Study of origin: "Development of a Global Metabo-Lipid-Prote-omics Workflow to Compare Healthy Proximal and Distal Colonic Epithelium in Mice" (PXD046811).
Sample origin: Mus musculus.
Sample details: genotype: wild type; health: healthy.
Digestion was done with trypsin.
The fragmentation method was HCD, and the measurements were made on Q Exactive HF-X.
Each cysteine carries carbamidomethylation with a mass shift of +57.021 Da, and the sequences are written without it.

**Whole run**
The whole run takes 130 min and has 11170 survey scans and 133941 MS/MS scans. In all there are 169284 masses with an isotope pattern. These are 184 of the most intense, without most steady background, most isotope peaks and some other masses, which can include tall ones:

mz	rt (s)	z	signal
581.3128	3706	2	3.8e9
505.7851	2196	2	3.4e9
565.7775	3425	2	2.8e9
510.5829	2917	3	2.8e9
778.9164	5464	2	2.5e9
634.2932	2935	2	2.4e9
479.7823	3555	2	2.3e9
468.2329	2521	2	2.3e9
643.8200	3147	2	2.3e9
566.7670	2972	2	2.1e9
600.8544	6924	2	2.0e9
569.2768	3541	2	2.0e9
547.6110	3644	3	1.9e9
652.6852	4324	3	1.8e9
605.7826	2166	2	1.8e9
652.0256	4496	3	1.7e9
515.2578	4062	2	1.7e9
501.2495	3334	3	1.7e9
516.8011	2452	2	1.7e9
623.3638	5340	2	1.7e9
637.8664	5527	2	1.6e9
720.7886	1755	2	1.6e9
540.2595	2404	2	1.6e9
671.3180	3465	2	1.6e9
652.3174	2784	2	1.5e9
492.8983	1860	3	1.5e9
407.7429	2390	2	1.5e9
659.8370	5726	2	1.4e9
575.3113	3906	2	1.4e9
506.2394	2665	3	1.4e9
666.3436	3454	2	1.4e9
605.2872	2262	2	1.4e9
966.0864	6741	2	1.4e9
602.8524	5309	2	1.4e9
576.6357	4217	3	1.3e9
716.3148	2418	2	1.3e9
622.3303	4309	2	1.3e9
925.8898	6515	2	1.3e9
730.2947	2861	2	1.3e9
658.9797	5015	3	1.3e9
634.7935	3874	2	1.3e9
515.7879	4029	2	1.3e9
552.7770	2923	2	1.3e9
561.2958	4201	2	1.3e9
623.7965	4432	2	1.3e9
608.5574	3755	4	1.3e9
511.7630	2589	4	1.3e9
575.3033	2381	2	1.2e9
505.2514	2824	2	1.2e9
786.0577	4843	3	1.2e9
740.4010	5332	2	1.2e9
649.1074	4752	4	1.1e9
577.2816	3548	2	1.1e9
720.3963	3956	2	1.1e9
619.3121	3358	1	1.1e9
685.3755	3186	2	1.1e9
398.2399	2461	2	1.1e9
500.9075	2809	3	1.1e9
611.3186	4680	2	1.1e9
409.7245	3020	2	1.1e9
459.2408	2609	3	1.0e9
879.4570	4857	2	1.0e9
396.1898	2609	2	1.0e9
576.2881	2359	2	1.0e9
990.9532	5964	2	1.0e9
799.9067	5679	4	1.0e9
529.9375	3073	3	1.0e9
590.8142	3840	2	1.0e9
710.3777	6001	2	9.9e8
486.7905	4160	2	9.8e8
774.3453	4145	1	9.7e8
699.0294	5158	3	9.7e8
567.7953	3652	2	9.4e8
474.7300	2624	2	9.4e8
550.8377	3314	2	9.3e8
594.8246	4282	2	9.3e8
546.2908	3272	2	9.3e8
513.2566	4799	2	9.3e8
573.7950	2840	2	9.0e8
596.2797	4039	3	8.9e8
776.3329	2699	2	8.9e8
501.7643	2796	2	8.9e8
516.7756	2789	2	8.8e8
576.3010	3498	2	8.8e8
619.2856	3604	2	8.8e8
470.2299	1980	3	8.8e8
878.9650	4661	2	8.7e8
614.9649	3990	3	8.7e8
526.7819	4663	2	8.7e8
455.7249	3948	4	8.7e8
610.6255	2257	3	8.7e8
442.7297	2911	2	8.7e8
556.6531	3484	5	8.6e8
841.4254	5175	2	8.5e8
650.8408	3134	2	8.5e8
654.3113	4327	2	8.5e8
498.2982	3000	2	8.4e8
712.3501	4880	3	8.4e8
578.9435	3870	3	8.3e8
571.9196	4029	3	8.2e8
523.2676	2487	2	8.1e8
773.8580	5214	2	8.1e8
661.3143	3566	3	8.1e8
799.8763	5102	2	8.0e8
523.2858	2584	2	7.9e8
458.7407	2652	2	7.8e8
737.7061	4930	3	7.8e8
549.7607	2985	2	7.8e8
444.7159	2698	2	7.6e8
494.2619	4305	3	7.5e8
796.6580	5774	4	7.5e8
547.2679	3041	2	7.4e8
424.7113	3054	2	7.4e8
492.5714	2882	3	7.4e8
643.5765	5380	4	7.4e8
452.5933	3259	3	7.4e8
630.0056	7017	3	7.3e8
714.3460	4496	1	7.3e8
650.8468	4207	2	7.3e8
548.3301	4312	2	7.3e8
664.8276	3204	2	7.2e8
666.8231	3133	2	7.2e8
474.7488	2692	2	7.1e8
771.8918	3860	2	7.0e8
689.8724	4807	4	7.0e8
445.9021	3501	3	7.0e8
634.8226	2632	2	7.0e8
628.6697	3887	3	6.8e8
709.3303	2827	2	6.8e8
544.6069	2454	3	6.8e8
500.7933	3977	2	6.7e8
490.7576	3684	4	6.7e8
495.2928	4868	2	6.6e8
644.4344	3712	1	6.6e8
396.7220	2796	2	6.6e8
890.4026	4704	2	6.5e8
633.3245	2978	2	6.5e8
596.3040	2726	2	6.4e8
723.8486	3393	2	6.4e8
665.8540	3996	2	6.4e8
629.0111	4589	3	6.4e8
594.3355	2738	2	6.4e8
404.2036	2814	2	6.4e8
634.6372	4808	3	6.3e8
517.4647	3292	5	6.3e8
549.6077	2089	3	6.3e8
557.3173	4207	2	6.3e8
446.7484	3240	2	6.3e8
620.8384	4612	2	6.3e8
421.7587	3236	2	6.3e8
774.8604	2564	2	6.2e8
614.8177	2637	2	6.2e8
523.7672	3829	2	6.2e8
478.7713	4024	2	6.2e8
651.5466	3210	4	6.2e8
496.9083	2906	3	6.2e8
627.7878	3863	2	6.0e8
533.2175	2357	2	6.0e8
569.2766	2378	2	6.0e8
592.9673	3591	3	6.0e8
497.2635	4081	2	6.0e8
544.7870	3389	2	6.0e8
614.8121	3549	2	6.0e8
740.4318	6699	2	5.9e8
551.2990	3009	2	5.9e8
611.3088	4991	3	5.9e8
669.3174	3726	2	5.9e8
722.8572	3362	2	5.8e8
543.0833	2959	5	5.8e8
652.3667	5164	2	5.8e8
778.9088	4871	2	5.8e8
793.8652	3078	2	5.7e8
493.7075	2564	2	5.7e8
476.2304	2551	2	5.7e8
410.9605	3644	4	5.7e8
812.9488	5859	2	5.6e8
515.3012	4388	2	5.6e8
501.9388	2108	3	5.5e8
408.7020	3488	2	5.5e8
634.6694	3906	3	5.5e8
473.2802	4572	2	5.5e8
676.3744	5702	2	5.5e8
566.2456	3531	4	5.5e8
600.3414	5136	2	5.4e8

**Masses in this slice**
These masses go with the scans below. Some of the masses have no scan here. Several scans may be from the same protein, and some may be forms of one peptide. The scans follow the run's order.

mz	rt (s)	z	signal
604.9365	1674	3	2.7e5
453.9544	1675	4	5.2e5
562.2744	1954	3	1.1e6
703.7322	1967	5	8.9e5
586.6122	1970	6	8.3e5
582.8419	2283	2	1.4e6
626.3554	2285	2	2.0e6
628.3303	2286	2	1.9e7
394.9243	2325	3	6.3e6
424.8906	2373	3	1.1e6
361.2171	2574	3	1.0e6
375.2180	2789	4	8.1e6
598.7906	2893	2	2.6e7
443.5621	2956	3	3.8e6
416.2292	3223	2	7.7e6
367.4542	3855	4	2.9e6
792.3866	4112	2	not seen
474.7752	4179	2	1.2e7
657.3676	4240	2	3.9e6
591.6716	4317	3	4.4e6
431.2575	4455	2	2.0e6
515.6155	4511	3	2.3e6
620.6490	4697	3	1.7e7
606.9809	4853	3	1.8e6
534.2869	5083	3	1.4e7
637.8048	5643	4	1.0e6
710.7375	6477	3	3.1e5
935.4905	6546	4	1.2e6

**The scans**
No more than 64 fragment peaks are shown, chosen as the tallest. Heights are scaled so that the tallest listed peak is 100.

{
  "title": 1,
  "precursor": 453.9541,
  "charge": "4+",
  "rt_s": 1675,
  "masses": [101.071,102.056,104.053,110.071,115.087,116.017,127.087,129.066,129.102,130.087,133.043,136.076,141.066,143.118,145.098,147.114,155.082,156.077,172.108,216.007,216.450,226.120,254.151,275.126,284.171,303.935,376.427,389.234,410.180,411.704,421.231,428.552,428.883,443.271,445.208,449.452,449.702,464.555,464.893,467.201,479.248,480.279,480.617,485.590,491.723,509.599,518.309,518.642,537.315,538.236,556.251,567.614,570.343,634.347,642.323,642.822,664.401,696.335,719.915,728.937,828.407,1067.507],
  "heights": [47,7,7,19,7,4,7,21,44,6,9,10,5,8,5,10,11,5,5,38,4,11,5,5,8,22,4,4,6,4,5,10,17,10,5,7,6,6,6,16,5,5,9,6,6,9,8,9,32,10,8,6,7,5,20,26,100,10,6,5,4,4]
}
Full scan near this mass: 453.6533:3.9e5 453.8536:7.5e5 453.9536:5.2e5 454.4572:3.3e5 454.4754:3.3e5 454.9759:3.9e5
Peak assignments:
147.114: y1 +K
284.171: y2 +H
421.231: y3 +H
634.347: y5 +NV
411.704: y7^2+ +GM
491.723: y8^2+ +C
129.102: y1-18
130.087: y1-17
101.071: a1
449.452: p-18^4+
449.702: p-17^4+
102.056: imm. E
104.053: imm. M
110.071: imm. H
133.043: imm. C(cam)
Proposed peptides:
1. QGLKCEDCGMNVHHK (prob. 90%)

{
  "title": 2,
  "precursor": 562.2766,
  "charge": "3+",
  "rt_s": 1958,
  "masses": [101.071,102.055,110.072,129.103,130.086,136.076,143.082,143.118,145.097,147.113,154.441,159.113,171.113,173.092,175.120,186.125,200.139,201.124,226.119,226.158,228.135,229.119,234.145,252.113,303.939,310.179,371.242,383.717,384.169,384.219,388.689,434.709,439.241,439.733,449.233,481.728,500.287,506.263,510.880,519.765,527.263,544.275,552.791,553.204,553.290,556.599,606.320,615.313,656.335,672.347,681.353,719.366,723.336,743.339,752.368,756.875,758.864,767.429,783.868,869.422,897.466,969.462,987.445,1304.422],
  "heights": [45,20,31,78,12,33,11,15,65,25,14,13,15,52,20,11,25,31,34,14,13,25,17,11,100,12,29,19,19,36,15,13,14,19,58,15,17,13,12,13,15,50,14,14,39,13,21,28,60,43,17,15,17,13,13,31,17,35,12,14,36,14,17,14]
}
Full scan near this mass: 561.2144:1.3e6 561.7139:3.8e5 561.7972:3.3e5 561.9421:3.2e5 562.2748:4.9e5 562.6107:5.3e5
Peak assignments:
175.120: y1 +R
371.242: y3 +PV
186.125: y3^2+
500.287: y4 +E
615.313: y5 +D
987.445: y8 +ENE
656.335: y11^2+ +PKV
756.875: y13^2+ +SN
173.092: b2 +TA
145.097: a2
556.599: p-17^3+
102.055: imm. E
Proposed peptides:
1. TASNPKVENEDEPVR (prob. 99%)

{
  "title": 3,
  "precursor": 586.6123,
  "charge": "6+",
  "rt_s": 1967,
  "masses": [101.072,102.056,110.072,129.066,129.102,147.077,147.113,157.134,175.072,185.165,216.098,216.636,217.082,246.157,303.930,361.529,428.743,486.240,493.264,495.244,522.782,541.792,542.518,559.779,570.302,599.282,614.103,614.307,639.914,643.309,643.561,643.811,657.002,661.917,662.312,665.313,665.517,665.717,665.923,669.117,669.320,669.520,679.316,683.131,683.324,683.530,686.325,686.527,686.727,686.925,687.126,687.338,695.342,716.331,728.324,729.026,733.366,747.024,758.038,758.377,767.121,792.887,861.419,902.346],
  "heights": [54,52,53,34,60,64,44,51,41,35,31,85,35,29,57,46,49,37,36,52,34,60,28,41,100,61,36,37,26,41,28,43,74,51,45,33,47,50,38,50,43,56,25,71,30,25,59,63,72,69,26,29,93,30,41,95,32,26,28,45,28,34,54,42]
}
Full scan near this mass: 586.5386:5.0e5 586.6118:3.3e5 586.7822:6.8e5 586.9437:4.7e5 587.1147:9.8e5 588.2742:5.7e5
Peak assignments:
428.743: y7^2+
493.264: y8^2+ +E
541.792: y9^2+ +P
361.529: y9^3+
570.302: y10^2+ +G
792.887: y14^2+
861.419: y15^2+ +H
747.024: y20^3+
175.072: b2 +SS
716.331: b19^3+
147.077: a2
101.072: imm. Q
102.056: imm. E
110.072: imm. H
Proposed peptides:
1. SSEEQKQQPPHSSSQQHSETQGPEFSRPPPR (prob. 90%)

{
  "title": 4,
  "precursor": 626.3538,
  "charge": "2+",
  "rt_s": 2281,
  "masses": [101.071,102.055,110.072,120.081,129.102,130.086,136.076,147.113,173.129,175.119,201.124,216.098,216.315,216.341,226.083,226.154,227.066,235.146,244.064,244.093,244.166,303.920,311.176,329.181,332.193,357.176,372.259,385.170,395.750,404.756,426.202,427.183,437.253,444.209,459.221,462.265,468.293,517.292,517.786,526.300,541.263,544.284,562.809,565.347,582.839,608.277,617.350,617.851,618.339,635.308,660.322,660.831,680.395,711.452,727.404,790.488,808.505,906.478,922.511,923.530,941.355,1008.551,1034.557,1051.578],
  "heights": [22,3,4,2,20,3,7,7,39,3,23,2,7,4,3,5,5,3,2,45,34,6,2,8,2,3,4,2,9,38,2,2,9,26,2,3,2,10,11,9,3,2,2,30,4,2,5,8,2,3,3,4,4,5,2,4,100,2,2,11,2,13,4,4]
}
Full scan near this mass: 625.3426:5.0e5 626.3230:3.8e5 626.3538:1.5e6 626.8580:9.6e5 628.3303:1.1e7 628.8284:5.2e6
Peak assignments:
147.113: y1 +K
244.166: y2 +P
372.259: y3 +K
711.452: y6 +PNK
808.505: y7 +P
404.756: y7^2+
923.530: y8 +D
462.265: y8^2+
1051.578: y9 +Q
526.300: y9^2+
582.839: y10^2+ +L
201.124: b2 +SL
329.181: b3 +Q
444.209: b4 +D
541.263: b5 +P
1008.551: b9
129.102: y1-18
130.086: y1-17
226.154: y2-18
1034.557: y9-17
517.292: y9-18^2+
517.786: y9-17^2+
311.176: b3-18
426.202: b4-18
427.183: b4-17
173.129: a2
617.350: p-18^2+
216.098: int(QD-28)
244.093: int(QD)
357.176: int(LQD)
437.253: int(PPNK)
468.293: int(PNKK)
565.347: int(PPNKK)
101.071: imm. Q
617.851: p-18^2+ isotope
Proposed peptides:
1. SLQDPPNKKPK (prob. 99%)

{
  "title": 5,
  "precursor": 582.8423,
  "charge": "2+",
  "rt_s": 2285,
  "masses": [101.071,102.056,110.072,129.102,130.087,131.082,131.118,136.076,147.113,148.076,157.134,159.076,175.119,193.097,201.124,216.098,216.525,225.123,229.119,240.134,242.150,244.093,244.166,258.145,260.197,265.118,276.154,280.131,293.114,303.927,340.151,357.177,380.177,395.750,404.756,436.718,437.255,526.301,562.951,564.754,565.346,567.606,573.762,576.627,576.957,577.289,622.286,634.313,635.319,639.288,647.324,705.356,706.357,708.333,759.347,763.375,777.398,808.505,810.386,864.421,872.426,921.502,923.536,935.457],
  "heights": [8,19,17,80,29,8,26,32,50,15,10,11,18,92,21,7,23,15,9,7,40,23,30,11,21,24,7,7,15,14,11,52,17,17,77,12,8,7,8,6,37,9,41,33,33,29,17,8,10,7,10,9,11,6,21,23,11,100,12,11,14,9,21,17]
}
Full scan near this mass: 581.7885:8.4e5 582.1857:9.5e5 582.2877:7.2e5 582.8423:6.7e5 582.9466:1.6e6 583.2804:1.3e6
Relative to scan 4, this peptide measures about 87.02 Da lighter. The two peak together, so the shorter may have broken off the longer in the ion source. The peaks in common include scan 4's y1, y2, y7, y7^2+, y8 and y9^2+. Moved by the same mass: scan 4's b4 to 357.177 (b3 here).
Peak assignments:
147.113: y1 +K
244.166: y2 +P
808.505: y7
404.756: y7^2+
923.536: y8 +D
526.301: y9^2+ +Q
242.150: b2 +LQ
357.177: b3 +D
129.102: y1-18
130.087: y1-17
225.123: b2-17
340.151: b3-17
565.346: int(PPNKK)
101.071: imm. Q
Proposed peptides:
1. LQDPPNKKPK (prob. 99%)

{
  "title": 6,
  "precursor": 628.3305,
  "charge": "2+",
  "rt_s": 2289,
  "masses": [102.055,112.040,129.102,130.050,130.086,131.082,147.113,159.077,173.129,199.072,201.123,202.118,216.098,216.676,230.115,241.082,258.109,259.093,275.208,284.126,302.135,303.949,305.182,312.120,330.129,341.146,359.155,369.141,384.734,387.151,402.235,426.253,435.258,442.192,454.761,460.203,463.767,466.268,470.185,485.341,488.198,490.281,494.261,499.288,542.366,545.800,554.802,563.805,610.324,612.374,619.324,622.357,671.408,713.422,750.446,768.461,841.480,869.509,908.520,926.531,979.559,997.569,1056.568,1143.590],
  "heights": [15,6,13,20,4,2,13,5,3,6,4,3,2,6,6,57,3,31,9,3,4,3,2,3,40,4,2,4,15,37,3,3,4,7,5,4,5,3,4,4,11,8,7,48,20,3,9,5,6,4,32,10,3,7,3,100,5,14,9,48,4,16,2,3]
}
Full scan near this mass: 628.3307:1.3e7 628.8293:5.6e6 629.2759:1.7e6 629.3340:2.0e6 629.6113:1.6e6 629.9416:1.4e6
Peak assignments:
147.113: y1 +K
275.208: y2 +K
485.341: y4 +PI
542.366: y5 +G
671.408: y6 +E
768.461: y7 +P
384.734: y7^2+
869.509: y8 +T
435.258: y8^2+
926.531: y9 +G
463.767: y9^2+
997.569: y10 +A
499.288: y10^2+
563.805: y11^2+ +E
130.050: b1 +[+42.0106]-S
259.093: b2 +E
330.129: b3 +A
387.151: b4 +G
488.198: b5 +T
129.102: y1-18
130.086: y1-17
750.446: y7-18
426.253: y8-18^2+
908.520: y9-18
454.761: y9-18^2+
979.559: y10-18
490.281: y10-18^2+
554.802: y11-18^2+
241.082: b2-18
312.120: b3-18
369.141: b4-18
470.185: b5-18
102.055: a1
302.135: a3
359.155: a4
460.203: a5
619.324: p-18^2+
131.082: int(GT-28)
159.077: int(GT)
230.115: int(AGT)
258.109: int(EAG)
284.126: int(PEG)
494.261: int(PEGPI)
622.357: int(PEGPIK)
Proposed peptides:
1. [+42.0106]-SEAGTPEGPIKK (prob. 99%)

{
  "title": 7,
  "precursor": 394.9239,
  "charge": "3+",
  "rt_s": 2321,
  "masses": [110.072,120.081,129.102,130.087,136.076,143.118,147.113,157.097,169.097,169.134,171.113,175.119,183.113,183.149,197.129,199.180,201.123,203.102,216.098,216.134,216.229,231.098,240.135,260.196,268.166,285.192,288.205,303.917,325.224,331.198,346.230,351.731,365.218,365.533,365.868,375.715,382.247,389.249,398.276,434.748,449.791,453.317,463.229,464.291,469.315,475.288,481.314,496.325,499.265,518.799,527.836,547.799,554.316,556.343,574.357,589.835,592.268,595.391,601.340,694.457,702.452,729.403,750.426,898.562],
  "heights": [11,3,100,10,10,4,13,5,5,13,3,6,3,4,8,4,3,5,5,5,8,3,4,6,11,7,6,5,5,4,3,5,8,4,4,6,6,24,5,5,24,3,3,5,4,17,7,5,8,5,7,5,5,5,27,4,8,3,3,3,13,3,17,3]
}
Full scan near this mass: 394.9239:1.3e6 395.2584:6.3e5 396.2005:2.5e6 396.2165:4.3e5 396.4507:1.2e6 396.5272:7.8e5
Peak assignments:
147.113: y1 +K
260.196: y2 +I
475.288: y4 +TN
574.357: y5 +V
702.452: y6 +K
351.731: y6^2+
449.791: y8^2+ +PV
527.836: y10^2+ +GV
285.192: b3 +KGV
382.247: b4 +P
481.314: b5 +V
129.102: y1-18
130.087: y1-17
556.343: y5-18
169.097: b2-17
268.166: b3-17
365.218: b4-17
183.113: b4-17^2+
464.291: b5-17
346.230: b7-17^2+
453.317: a5
389.249: p-17^3+
325.224: int(PVK)
Proposed peptides:
1. KGVPVKVTNIK (prob. 99%)

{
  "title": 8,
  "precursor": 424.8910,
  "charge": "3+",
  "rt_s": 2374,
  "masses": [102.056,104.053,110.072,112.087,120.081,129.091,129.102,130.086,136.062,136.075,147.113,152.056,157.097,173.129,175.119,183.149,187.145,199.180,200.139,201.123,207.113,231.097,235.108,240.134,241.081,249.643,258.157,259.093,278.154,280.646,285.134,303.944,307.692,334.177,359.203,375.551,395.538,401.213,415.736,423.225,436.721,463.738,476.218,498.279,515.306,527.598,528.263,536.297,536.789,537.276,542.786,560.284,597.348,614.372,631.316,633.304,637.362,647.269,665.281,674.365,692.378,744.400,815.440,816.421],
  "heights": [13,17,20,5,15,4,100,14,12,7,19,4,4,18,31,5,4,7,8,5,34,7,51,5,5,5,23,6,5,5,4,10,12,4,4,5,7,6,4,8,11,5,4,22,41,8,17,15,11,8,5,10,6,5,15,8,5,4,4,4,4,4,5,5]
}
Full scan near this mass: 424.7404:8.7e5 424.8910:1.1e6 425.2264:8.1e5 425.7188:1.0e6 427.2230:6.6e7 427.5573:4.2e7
Peak assignments:
147.113: y1 +K
423.225: y3 +FE
560.284: y4 +H
280.646: y4^2+
631.316: y5 +A
744.400: y6 +L
815.440: y7 +A
401.213: y10^3+ +KEE
200.139: b2 +AK
129.102: y1-18
130.086: y1-17
463.738: y8-18^2+
528.263: y9-18^2+
102.056: imm. E
110.072: imm. H
120.081: imm. F
Proposed peptides:
1. AKEEALAHFEK (prob. 99%)

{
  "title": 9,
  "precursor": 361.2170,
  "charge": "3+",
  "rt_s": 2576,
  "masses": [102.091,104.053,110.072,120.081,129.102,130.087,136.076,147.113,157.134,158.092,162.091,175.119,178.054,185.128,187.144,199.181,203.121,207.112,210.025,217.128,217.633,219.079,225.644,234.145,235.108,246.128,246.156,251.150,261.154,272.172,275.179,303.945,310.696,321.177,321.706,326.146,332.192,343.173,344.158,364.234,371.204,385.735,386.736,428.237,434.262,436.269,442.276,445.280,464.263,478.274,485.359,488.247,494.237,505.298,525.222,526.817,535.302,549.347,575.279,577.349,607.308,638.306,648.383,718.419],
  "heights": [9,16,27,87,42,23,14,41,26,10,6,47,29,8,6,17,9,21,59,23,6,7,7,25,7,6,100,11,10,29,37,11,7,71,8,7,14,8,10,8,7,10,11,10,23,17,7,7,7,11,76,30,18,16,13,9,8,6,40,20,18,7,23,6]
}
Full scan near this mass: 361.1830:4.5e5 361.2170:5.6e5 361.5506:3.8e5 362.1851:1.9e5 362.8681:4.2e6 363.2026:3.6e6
Peak assignments:
147.113: y1 +K
234.145: y2 +S
321.177: y3 +S
434.262: y4 +I
217.633: y4^2+
505.298: y5 +A
718.419: y8 +GGV
428.237: y9^2+ +H
364.234: b3 +LLH
478.274: b5 +GG
577.349: b6 +V
648.383: b7 +A
129.102: y1-18
130.087: y1-17
199.181: a2
549.347: a6
110.072: imm. H
Proposed peptides:
1. LLHGGVAISSK (prob. 99%)

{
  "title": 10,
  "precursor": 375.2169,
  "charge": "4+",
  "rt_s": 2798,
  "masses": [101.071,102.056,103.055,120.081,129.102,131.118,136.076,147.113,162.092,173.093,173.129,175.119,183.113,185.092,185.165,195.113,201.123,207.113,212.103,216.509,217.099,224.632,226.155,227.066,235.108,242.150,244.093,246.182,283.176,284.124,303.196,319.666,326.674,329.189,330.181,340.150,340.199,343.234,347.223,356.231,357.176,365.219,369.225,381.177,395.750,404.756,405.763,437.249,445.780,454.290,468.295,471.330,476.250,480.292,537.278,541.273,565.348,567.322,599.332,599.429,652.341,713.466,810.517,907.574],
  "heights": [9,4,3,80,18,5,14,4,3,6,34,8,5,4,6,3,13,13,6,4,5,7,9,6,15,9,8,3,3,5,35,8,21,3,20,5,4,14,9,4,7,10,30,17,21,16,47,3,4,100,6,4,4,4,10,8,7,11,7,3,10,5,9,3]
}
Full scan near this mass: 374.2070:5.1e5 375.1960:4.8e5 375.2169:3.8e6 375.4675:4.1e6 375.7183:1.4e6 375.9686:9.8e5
Peak assignments:
246.182: y2 +KV
343.234: y3 +P
471.330: y4 +K
599.429: y5 +K
713.466: y6 +N
810.517: y7 +P
405.763: y7^2+
907.574: y8 +P
454.290: y8^2+
303.196: y8^3+
235.108: b2 +FS
476.250: b4 +LQ
445.780: y8-17^2+
567.322: y10-17^2+
217.099: b2-18
330.181: b3-18
207.113: a2
173.129: int(SL-28)
183.113: int(SL-18)
195.113: int(PP)
201.123: int(SL)
212.103: int(PN)
226.155: int(KP)
242.150: int(LQ)
244.093: int(QD)
340.199: int(PNK)
357.176: int(LQD)
437.249: int(PPNK)
468.295: int(PNKK)
565.348: int(PPNKK)
101.071: imm. Q
120.081: imm. F
Proposed peptides:
1. FSLQDPPNKKPKV (prob. 99%)

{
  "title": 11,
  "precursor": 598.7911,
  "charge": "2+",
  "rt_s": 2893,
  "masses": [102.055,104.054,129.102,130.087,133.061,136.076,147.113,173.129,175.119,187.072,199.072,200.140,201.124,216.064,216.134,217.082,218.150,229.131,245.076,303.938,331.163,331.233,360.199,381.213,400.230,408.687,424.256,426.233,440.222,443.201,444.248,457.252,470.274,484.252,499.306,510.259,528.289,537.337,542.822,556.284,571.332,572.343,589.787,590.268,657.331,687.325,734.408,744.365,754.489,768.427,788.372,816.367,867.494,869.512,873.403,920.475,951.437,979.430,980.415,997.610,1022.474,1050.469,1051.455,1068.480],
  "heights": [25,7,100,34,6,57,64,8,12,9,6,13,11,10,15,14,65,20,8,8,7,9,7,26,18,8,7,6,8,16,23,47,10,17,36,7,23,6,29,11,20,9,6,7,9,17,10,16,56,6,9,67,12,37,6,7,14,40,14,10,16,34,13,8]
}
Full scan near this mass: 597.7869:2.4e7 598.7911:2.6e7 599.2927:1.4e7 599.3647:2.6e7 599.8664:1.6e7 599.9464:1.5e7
Peak assignments:
147.113: y1 +K
218.150: y2 +A
381.213: y3 +Y
510.259: y4 +E
443.201: b4
556.284: b5 +L
687.325: b6 +M
816.367: b7 +E
408.687: b7^2+
979.430: b8 +Y
1050.469: b9 +A
129.102: y1-18
130.087: y1-17
200.140: y2-18
201.124: y2-17
528.289: a5
788.372: a7
951.437: a8
1022.474: a9
589.787: p-18^2+
102.055: imm. E
104.054: imm. M
136.076: imm. Y
Proposed peptides:
1. GRNDLMEYAK (prob. 99%)
Apparently also in the isolation window: LSKDPNIVIAK, charge 2, m/z 599.36; its peaks: y3 331.233, b4 444.248, b7 768.427, b8 867.494, y8 869.512, y9 997.610

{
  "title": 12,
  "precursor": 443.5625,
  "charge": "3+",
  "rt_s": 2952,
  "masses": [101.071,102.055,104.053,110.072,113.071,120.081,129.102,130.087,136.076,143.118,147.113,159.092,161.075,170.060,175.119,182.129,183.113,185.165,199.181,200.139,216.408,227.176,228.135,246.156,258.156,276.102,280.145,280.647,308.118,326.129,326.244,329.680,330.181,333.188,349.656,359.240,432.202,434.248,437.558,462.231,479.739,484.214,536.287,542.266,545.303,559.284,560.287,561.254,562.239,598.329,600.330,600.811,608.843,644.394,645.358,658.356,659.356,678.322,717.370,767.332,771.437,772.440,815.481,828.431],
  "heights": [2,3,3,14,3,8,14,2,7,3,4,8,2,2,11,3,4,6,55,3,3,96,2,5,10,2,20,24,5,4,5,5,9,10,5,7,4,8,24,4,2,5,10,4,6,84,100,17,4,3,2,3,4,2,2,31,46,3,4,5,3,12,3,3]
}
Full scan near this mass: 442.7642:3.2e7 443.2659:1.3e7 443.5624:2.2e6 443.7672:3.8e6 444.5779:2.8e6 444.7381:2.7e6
Peak assignments:
175.119: y1 +R
246.156: y2 +A
359.240: y3 +L
828.431: y7
536.287: y9^2+ +SR
600.811: y10^2+ +E
542.266: b9^2+
484.214: b4-17
767.332: b7-17
101.071: a1
437.558: p-18^3+
102.055: imm. E
159.092: imm. W
Proposed peptides:
1. QESRPGEWLAR (prob. 90%)

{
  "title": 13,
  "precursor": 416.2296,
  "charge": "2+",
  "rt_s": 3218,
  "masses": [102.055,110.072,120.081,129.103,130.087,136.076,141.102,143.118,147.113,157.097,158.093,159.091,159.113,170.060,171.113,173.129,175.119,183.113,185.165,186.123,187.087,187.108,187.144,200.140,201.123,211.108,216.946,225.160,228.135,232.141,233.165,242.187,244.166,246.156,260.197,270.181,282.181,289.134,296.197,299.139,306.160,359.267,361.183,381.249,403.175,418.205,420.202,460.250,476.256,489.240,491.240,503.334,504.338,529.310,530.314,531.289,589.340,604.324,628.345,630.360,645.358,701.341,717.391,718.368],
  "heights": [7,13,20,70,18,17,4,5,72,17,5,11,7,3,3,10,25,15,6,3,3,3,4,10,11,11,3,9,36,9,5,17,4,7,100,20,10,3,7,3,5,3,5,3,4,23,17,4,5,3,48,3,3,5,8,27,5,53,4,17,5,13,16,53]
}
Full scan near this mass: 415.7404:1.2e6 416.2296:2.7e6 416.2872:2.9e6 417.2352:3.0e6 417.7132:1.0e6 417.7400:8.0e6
Peak assignments:
175.119: y1 +R
306.160: y2 +M
420.202: y3 +N
491.240: y4 +A
604.324: y5 +I
718.368: y6 +N
228.135: b2 +IN
158.093: y1-17
289.134: y2-17
403.175: y3-17
701.341: y6-17
211.108: b2-17
200.140: a2
Proposed peptides:
1. INIANMR (prob. 99%)

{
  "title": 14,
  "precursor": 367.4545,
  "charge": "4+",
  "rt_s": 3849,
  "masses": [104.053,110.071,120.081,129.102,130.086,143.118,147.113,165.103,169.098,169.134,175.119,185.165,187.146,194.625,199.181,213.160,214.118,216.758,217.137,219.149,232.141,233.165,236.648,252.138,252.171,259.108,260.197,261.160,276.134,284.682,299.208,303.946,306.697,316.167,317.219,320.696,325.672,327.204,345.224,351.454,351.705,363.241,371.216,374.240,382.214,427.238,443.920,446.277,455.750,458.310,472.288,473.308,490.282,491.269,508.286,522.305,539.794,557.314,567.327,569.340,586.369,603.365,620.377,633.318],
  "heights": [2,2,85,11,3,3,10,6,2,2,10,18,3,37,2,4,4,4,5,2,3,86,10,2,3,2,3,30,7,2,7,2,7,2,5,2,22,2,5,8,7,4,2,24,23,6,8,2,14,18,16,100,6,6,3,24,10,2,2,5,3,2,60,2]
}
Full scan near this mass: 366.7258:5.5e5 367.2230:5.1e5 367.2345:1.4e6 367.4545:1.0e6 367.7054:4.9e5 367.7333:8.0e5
Peak assignments:
175.119: y1 +R
194.625: y3^2+ +GR
130.086: y3^3+
252.138: y4^2+ +D
325.672: y5^2+ +F
382.214: y6^2+ +I
455.750: y7^2+ +F
491.269: y8^2+ +A
539.794: y9^2+ +P
557.314: b5
371.216: b3-18
351.454: p-64^4+
316.167: int(PAF)
104.053: imm. M
120.081: imm. F
351.705: p-64^4+ isotope
Proposed peptides:
1. M[+15.9949]LKPAFIFDGRR (prob. 99%)

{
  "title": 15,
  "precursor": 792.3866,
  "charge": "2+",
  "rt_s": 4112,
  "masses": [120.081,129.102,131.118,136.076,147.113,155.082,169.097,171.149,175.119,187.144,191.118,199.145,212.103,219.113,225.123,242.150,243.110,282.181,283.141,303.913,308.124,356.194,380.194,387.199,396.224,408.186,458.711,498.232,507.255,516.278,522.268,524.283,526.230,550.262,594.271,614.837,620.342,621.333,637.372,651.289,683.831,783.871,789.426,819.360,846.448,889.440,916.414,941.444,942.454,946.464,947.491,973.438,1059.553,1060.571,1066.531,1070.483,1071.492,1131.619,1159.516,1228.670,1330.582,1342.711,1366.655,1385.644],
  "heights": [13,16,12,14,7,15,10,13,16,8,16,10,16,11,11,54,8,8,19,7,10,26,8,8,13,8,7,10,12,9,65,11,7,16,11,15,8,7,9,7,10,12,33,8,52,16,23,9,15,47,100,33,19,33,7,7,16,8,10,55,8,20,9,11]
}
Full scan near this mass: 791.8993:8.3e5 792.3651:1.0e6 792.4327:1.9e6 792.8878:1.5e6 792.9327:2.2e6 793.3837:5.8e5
Peak assignments: nothing assigned
Proposed peptides: unidentified

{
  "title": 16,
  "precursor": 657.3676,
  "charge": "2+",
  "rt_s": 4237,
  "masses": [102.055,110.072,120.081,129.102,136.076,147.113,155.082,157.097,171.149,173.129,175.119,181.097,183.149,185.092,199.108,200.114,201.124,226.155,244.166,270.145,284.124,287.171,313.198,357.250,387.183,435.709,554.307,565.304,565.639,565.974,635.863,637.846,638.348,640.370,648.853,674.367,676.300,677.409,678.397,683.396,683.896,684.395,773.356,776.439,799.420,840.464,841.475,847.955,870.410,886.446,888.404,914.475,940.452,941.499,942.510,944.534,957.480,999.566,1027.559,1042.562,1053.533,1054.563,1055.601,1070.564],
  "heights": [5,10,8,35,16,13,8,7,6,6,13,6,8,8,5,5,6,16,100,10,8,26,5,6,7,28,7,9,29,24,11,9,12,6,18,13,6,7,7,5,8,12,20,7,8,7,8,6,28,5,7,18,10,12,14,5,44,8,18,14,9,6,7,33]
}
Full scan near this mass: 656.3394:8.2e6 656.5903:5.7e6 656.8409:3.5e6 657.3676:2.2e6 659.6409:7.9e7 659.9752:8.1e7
Peak assignments:
147.113: y1 +K
244.166: y2 +P
357.250: y3 +I
640.370: y6 +PGE
200.114: b1 +[+43.0058]-R
313.198: b2 +I
674.367: b5 +PYT
957.480: b8 +PGE
1070.564: b9 +I
129.102: y1-18
226.155: y2-18
940.452: b8-17
1053.533: b9-17
1042.562: a9
648.853: p-17^2+
284.124: int(PGE)
102.055: imm. E
136.076: imm. Y
Proposed peptides:
1. [+43.0058]-RIPYTPGEIPK (prob. 85%)

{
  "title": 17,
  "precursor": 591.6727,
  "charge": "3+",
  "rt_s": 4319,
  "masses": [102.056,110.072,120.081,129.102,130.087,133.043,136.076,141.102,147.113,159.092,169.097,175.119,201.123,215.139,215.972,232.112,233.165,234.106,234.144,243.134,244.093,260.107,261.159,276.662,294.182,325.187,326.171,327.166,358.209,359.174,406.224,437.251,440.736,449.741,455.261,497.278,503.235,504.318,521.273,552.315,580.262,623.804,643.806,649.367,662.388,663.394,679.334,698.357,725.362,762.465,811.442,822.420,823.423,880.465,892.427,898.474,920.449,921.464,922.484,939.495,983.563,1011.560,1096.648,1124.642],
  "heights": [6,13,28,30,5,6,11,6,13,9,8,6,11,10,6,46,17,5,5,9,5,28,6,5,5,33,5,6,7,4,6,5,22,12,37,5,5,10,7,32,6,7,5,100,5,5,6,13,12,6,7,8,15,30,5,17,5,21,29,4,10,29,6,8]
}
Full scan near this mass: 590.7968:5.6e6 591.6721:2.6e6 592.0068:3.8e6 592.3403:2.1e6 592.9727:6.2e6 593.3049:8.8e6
Peak assignments:
147.113: y1 +K
261.159: y3 +GG
358.209: y4 +P
455.261: y5 +P
552.315: y6 +P
276.662: y6^2+
649.367: y7 +P
325.187: y7^2+
698.357: b8
811.442: b9 +L
406.224: b9^2+
898.474: b10 +S
449.741: b10^2+
1011.560: b11 +L
1124.642: b12 +L
129.102: y1-18
130.087: y1-17
880.465: b10-18
440.736: b10-18^2+
497.278: b11-18^2+
983.563: a11
1096.648: a12
201.123: int(LS)
Proposed peptides:
1. ARPTSAGGLSLLPPPPGGK (prob. 99%)
Apparently also in the isolation window: CVVCGTPLFK, charge 2, m/z 590.80; its peaks: b2 260.107, y2 294.182, b3 359.174, y4 504.318, y6 662.388, y7 822.420

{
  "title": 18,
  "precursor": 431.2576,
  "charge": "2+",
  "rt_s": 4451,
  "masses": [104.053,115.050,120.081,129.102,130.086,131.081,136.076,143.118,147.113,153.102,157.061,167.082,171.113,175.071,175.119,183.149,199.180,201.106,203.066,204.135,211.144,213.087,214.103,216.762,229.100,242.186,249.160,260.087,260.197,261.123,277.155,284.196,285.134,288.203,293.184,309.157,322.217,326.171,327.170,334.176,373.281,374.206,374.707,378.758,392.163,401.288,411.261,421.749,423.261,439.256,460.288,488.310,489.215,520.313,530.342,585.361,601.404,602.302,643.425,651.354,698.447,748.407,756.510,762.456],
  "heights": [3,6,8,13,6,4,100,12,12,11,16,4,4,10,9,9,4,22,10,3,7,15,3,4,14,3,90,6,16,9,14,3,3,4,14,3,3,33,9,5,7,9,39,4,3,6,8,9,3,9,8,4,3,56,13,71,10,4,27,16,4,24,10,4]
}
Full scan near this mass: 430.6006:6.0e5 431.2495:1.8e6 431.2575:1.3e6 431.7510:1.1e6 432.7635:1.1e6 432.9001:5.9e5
Peak assignments:
147.113: y1 +K
260.197: y2 +I
373.281: y3 +I
488.310: y4 +D
585.361: y5 +P
293.184: y5^2+
698.447: y6 +L
277.155: b2 +YL
374.206: b3 +P
129.102: y1-18
130.086: y1-17
242.186: y2-18
249.160: a2
326.171: int(LPD)
439.256: int(LPDI)
136.076: imm. Y
Proposed peptides:
1. YLPDIIK (prob. 99%)
Apparently also in the isolation window: LPMPYLK, charge 2, m/z 431.25; its peaks: b2 211.144, y3 423.261, y4 520.313, b5 602.302, y5 651.354, y6 748.407

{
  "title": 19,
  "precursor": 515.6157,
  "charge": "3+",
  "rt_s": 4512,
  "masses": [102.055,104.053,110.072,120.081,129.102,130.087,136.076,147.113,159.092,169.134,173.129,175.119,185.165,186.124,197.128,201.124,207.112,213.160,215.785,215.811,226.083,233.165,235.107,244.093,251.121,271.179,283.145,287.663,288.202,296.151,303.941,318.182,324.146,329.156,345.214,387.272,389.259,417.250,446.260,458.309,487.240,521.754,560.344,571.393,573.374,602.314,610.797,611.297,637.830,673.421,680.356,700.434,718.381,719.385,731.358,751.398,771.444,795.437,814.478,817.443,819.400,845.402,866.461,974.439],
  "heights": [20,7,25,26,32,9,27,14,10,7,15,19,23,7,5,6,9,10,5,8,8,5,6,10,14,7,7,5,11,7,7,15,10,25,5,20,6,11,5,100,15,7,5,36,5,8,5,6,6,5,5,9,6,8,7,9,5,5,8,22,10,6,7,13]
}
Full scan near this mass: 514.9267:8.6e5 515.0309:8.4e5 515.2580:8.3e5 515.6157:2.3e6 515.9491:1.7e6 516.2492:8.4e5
Peak assignments:
175.119: y1 +R
288.202: y2 +L
387.272: y3 +V
458.309: y4 +A
571.393: y5 +I
700.434: y6 +E
814.478: y7 +N
680.356: y12^2+
186.124: b2 +GK
602.314: b6
731.358: b7 +E
845.402: b8 +N
974.439: b9 +E
271.179: y2-17
102.055: imm. E
Proposed peptides:
1. GKESSIENEIAVLR (prob. 99%)

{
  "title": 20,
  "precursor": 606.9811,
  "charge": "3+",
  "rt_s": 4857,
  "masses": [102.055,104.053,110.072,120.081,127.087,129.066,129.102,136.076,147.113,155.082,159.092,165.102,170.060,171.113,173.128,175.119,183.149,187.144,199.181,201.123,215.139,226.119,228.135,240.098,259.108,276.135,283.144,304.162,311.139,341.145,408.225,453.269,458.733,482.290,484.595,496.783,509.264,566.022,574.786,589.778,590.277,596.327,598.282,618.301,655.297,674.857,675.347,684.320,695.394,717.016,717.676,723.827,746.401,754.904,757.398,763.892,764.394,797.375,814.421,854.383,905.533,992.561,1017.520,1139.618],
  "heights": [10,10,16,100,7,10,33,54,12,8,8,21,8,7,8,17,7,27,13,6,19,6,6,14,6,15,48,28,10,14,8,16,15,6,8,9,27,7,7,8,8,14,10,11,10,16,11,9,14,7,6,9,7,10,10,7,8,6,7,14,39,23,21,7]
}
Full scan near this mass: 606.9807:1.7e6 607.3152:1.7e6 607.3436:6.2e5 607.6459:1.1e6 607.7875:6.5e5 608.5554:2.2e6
Peak assignments:
175.119: y1 +R
596.327: y5
695.394: y6 +V
905.533: y8 +PI
453.269: y8^2+
992.561: y9 +S
496.783: y9^2+
484.595: y13^3+
754.904: y14^2+ +G
311.139: b2 +FY
283.144: a2
127.087: int(GP-28)
155.082: int(GP)
171.113: int(VA)
110.072: imm. H
120.081: imm. F
136.076: imm. Y
Proposed peptides:
1. FYGPTNFSPIVNHVAR (prob. 99%)

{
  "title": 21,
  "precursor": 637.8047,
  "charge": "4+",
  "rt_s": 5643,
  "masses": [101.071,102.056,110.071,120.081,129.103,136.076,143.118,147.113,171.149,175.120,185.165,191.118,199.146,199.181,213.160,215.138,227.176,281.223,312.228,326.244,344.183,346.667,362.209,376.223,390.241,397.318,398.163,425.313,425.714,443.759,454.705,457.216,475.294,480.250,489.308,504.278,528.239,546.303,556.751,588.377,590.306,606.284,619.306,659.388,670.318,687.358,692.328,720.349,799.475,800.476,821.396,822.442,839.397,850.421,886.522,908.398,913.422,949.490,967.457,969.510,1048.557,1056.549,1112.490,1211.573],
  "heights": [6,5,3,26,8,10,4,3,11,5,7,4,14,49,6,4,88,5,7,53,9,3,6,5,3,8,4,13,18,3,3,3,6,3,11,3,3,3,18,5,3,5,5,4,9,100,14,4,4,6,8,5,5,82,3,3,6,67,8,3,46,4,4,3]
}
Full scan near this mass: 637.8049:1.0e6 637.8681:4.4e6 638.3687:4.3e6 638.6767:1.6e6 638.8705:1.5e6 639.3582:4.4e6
Peak assignments:
147.113: y1 +K
480.250: y4 +TMT
692.328: y6 +PD
346.667: y6^2+
839.397: y7 +F
967.457: y9 +GA
398.163: b6^2+
908.398: b7 +I
454.705: b7^2+
528.239: b8^2+ +F
1112.490: b9 +G
556.751: b9^2+
1211.573: b10 +V
606.284: b10^2+
670.318: b11^2+ +Q
129.103: y1-18
821.396: y7-18
101.071: imm. Q
102.056: imm. E
110.071: imm. H
120.081: imm. F
Proposed peptides:
1. RHPCEDIFGVQLEGAFPDTMTK (prob. 90%)
Apparently also in the isolation window: LLVVYPWTQR, charge 2, m/z 637.87; its peaks: y1 175.120, b2 227.176, b3 326.244, b4 425.313, b5 588.377, y4 590.306, y5 687.358, y6 850.421, y7 949.490, y8 1048.557

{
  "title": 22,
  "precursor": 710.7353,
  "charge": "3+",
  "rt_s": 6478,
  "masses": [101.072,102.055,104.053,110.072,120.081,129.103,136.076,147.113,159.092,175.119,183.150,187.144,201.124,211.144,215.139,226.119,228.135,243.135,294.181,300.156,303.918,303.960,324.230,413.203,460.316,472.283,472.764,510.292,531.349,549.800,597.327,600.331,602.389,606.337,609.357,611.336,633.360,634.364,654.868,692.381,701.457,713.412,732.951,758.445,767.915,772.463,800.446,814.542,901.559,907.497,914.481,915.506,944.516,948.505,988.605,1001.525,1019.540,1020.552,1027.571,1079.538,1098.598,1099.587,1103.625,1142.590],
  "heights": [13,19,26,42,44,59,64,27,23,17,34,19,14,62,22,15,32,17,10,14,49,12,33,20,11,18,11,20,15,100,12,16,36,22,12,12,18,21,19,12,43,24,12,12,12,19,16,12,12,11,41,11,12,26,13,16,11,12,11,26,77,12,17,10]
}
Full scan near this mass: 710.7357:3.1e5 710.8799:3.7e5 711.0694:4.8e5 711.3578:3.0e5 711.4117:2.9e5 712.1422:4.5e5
Peak assignments:
147.113: y1 +K
187.144: y3^2+ +LL
460.316: y4 +S
531.349: y5 +A
602.389: y6 +A
701.457: y7 +V
814.542: y8 +L
901.559: y9 +S
988.605: y10 +S
1103.625: y11 +D
600.331: b5
713.412: b6 +L
800.446: b7 +S
914.481: b9 +GG
1027.571: b10 +L
1142.590: b11 +D
129.103: y1-18
228.135: int(GGL)
Proposed peptides:
1. RIGCLLSGGLDSSLVAASLLK (prob. 99%)

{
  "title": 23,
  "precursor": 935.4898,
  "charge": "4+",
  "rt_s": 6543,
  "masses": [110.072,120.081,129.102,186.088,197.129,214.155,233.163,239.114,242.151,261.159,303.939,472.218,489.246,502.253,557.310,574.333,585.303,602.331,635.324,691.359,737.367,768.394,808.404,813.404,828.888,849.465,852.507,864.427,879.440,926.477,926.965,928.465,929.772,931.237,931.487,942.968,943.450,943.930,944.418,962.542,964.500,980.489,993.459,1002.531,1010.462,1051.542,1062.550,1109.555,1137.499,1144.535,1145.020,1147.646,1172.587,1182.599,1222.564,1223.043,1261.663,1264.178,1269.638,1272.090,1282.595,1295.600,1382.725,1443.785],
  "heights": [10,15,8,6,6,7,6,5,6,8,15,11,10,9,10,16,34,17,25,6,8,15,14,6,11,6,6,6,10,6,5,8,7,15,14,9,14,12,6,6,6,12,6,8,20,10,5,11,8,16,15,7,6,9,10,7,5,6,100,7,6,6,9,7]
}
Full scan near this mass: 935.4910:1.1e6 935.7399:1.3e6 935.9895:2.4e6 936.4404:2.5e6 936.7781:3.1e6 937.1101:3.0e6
Peak assignments:
1062.550: y9
1051.542: y18^2+
926.477: y23^3+
239.114: b2 +HT
849.465: b7
962.542: b8 +L
691.359: b11^2+ +QQY
1172.587: y10-18
931.237: p-17^4+
110.072: imm. H
931.487: p-17^4+ isotope
Proposed peptides:
1. HTQLQQILQQYQQVIQHSPHIQTMSLDVQLR (prob. 50%)
2. FAGLDTNQRLTALAEDRPLFDGPGRPSVTRDGPAK (prob. 10%)
Apparently also in the isolation window: ANVGFLPPFPTLDPEEK, charge 2, m/z 935.99; its peaks: b2 186.088, b5 489.246, y4 502.253, b6 602.331, y8 928.465, y11 1269.638, y12 1382.725

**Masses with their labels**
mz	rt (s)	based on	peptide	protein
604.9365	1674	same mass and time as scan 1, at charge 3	QGLKCEDCGMNVHHK	Prkcd
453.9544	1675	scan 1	QGLKCEDCGMNVHHK	Prkcd
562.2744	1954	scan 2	TASNPKVENEDEPVR	Pi4kb
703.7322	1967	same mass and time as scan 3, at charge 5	SSEEQKQQPPHSSSQQHSETQGPEFSRPPPR	Coq9
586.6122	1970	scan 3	SSEEQKQQPPHSSSQQHSETQGPEFSRPPPR	Coq9
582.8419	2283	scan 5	LQDPPNKKPK	Ugdh
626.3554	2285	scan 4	SLQDPPNKKPK	Ugdh
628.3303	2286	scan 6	[+42.0106]-SEAGTPEGPIKK	Mustn1
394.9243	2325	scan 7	KGVPVKVTNIK	Ass1
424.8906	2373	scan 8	AKEEALAHFEK	Trim36
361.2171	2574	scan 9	LLHGGVAISSK	Pi4kb (or a close relative)
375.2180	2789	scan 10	FSLQDPPNKKPKV	Ugdh
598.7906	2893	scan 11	GRNDLMEYAK	Ass1
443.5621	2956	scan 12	QESRPGEWLAR	Htatip2
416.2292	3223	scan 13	INIANMR	Necap2
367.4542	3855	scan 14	M[+15.9949]LKPAFIFDGRR	Ugdh
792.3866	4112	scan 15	no label	-
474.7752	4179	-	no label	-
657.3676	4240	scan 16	[+43.0058]-RIPYTPGEIPK	Ugdh
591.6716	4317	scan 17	ARPTSAGGLSLLPPPPGGK	Necap2
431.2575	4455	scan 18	YLPDIIK	Ppm1g
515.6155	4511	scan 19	GKESSIENEIAVLR	Camk1d
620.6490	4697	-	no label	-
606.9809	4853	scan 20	FYGPTNFSPIVNHVAR	Cpne2
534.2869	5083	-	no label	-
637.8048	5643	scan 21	RHPCEDIFGVQLEGAFPDTMTK	Dus3l
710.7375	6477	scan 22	RIGCLLSGGLDSSLVAASLLK	Asns
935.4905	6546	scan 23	HTQLQQILQQYQQVIQHSPHIQTMSLDVQLR (uncertain)	Ylpm1, if the peptide is right

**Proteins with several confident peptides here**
- Scans 2 and 9: 2 peptides of Isoform 2 of Phosphatidylinositol 4-kinase beta (Pi4kb, Q8BKC8-2). These scans cover residues 61-71 and 292-306 of its 801 residues. 1 of the peptides could also come from a close relative.
- Scans 4, 5, 10, 14 and 16: 5 peptides of UDP-glucose 6-dehydrogenase (Ugdh, O70475). These scans cover residues 432-443 and 470-493 of its 493 residues.
- Scans 7 and 11: 2 peptides of Argininosuccinate synthase (Ass1, P16460). These scans cover residues 156-165 and 229-239 of its 412 residues.
- Scans 13 and 17: 2 peptides of Adaptin ear-binding coat-associated protein 2 (Necap2, Q9D1J1). These scans cover residues 160-166 and 177-195 of its 266 residues.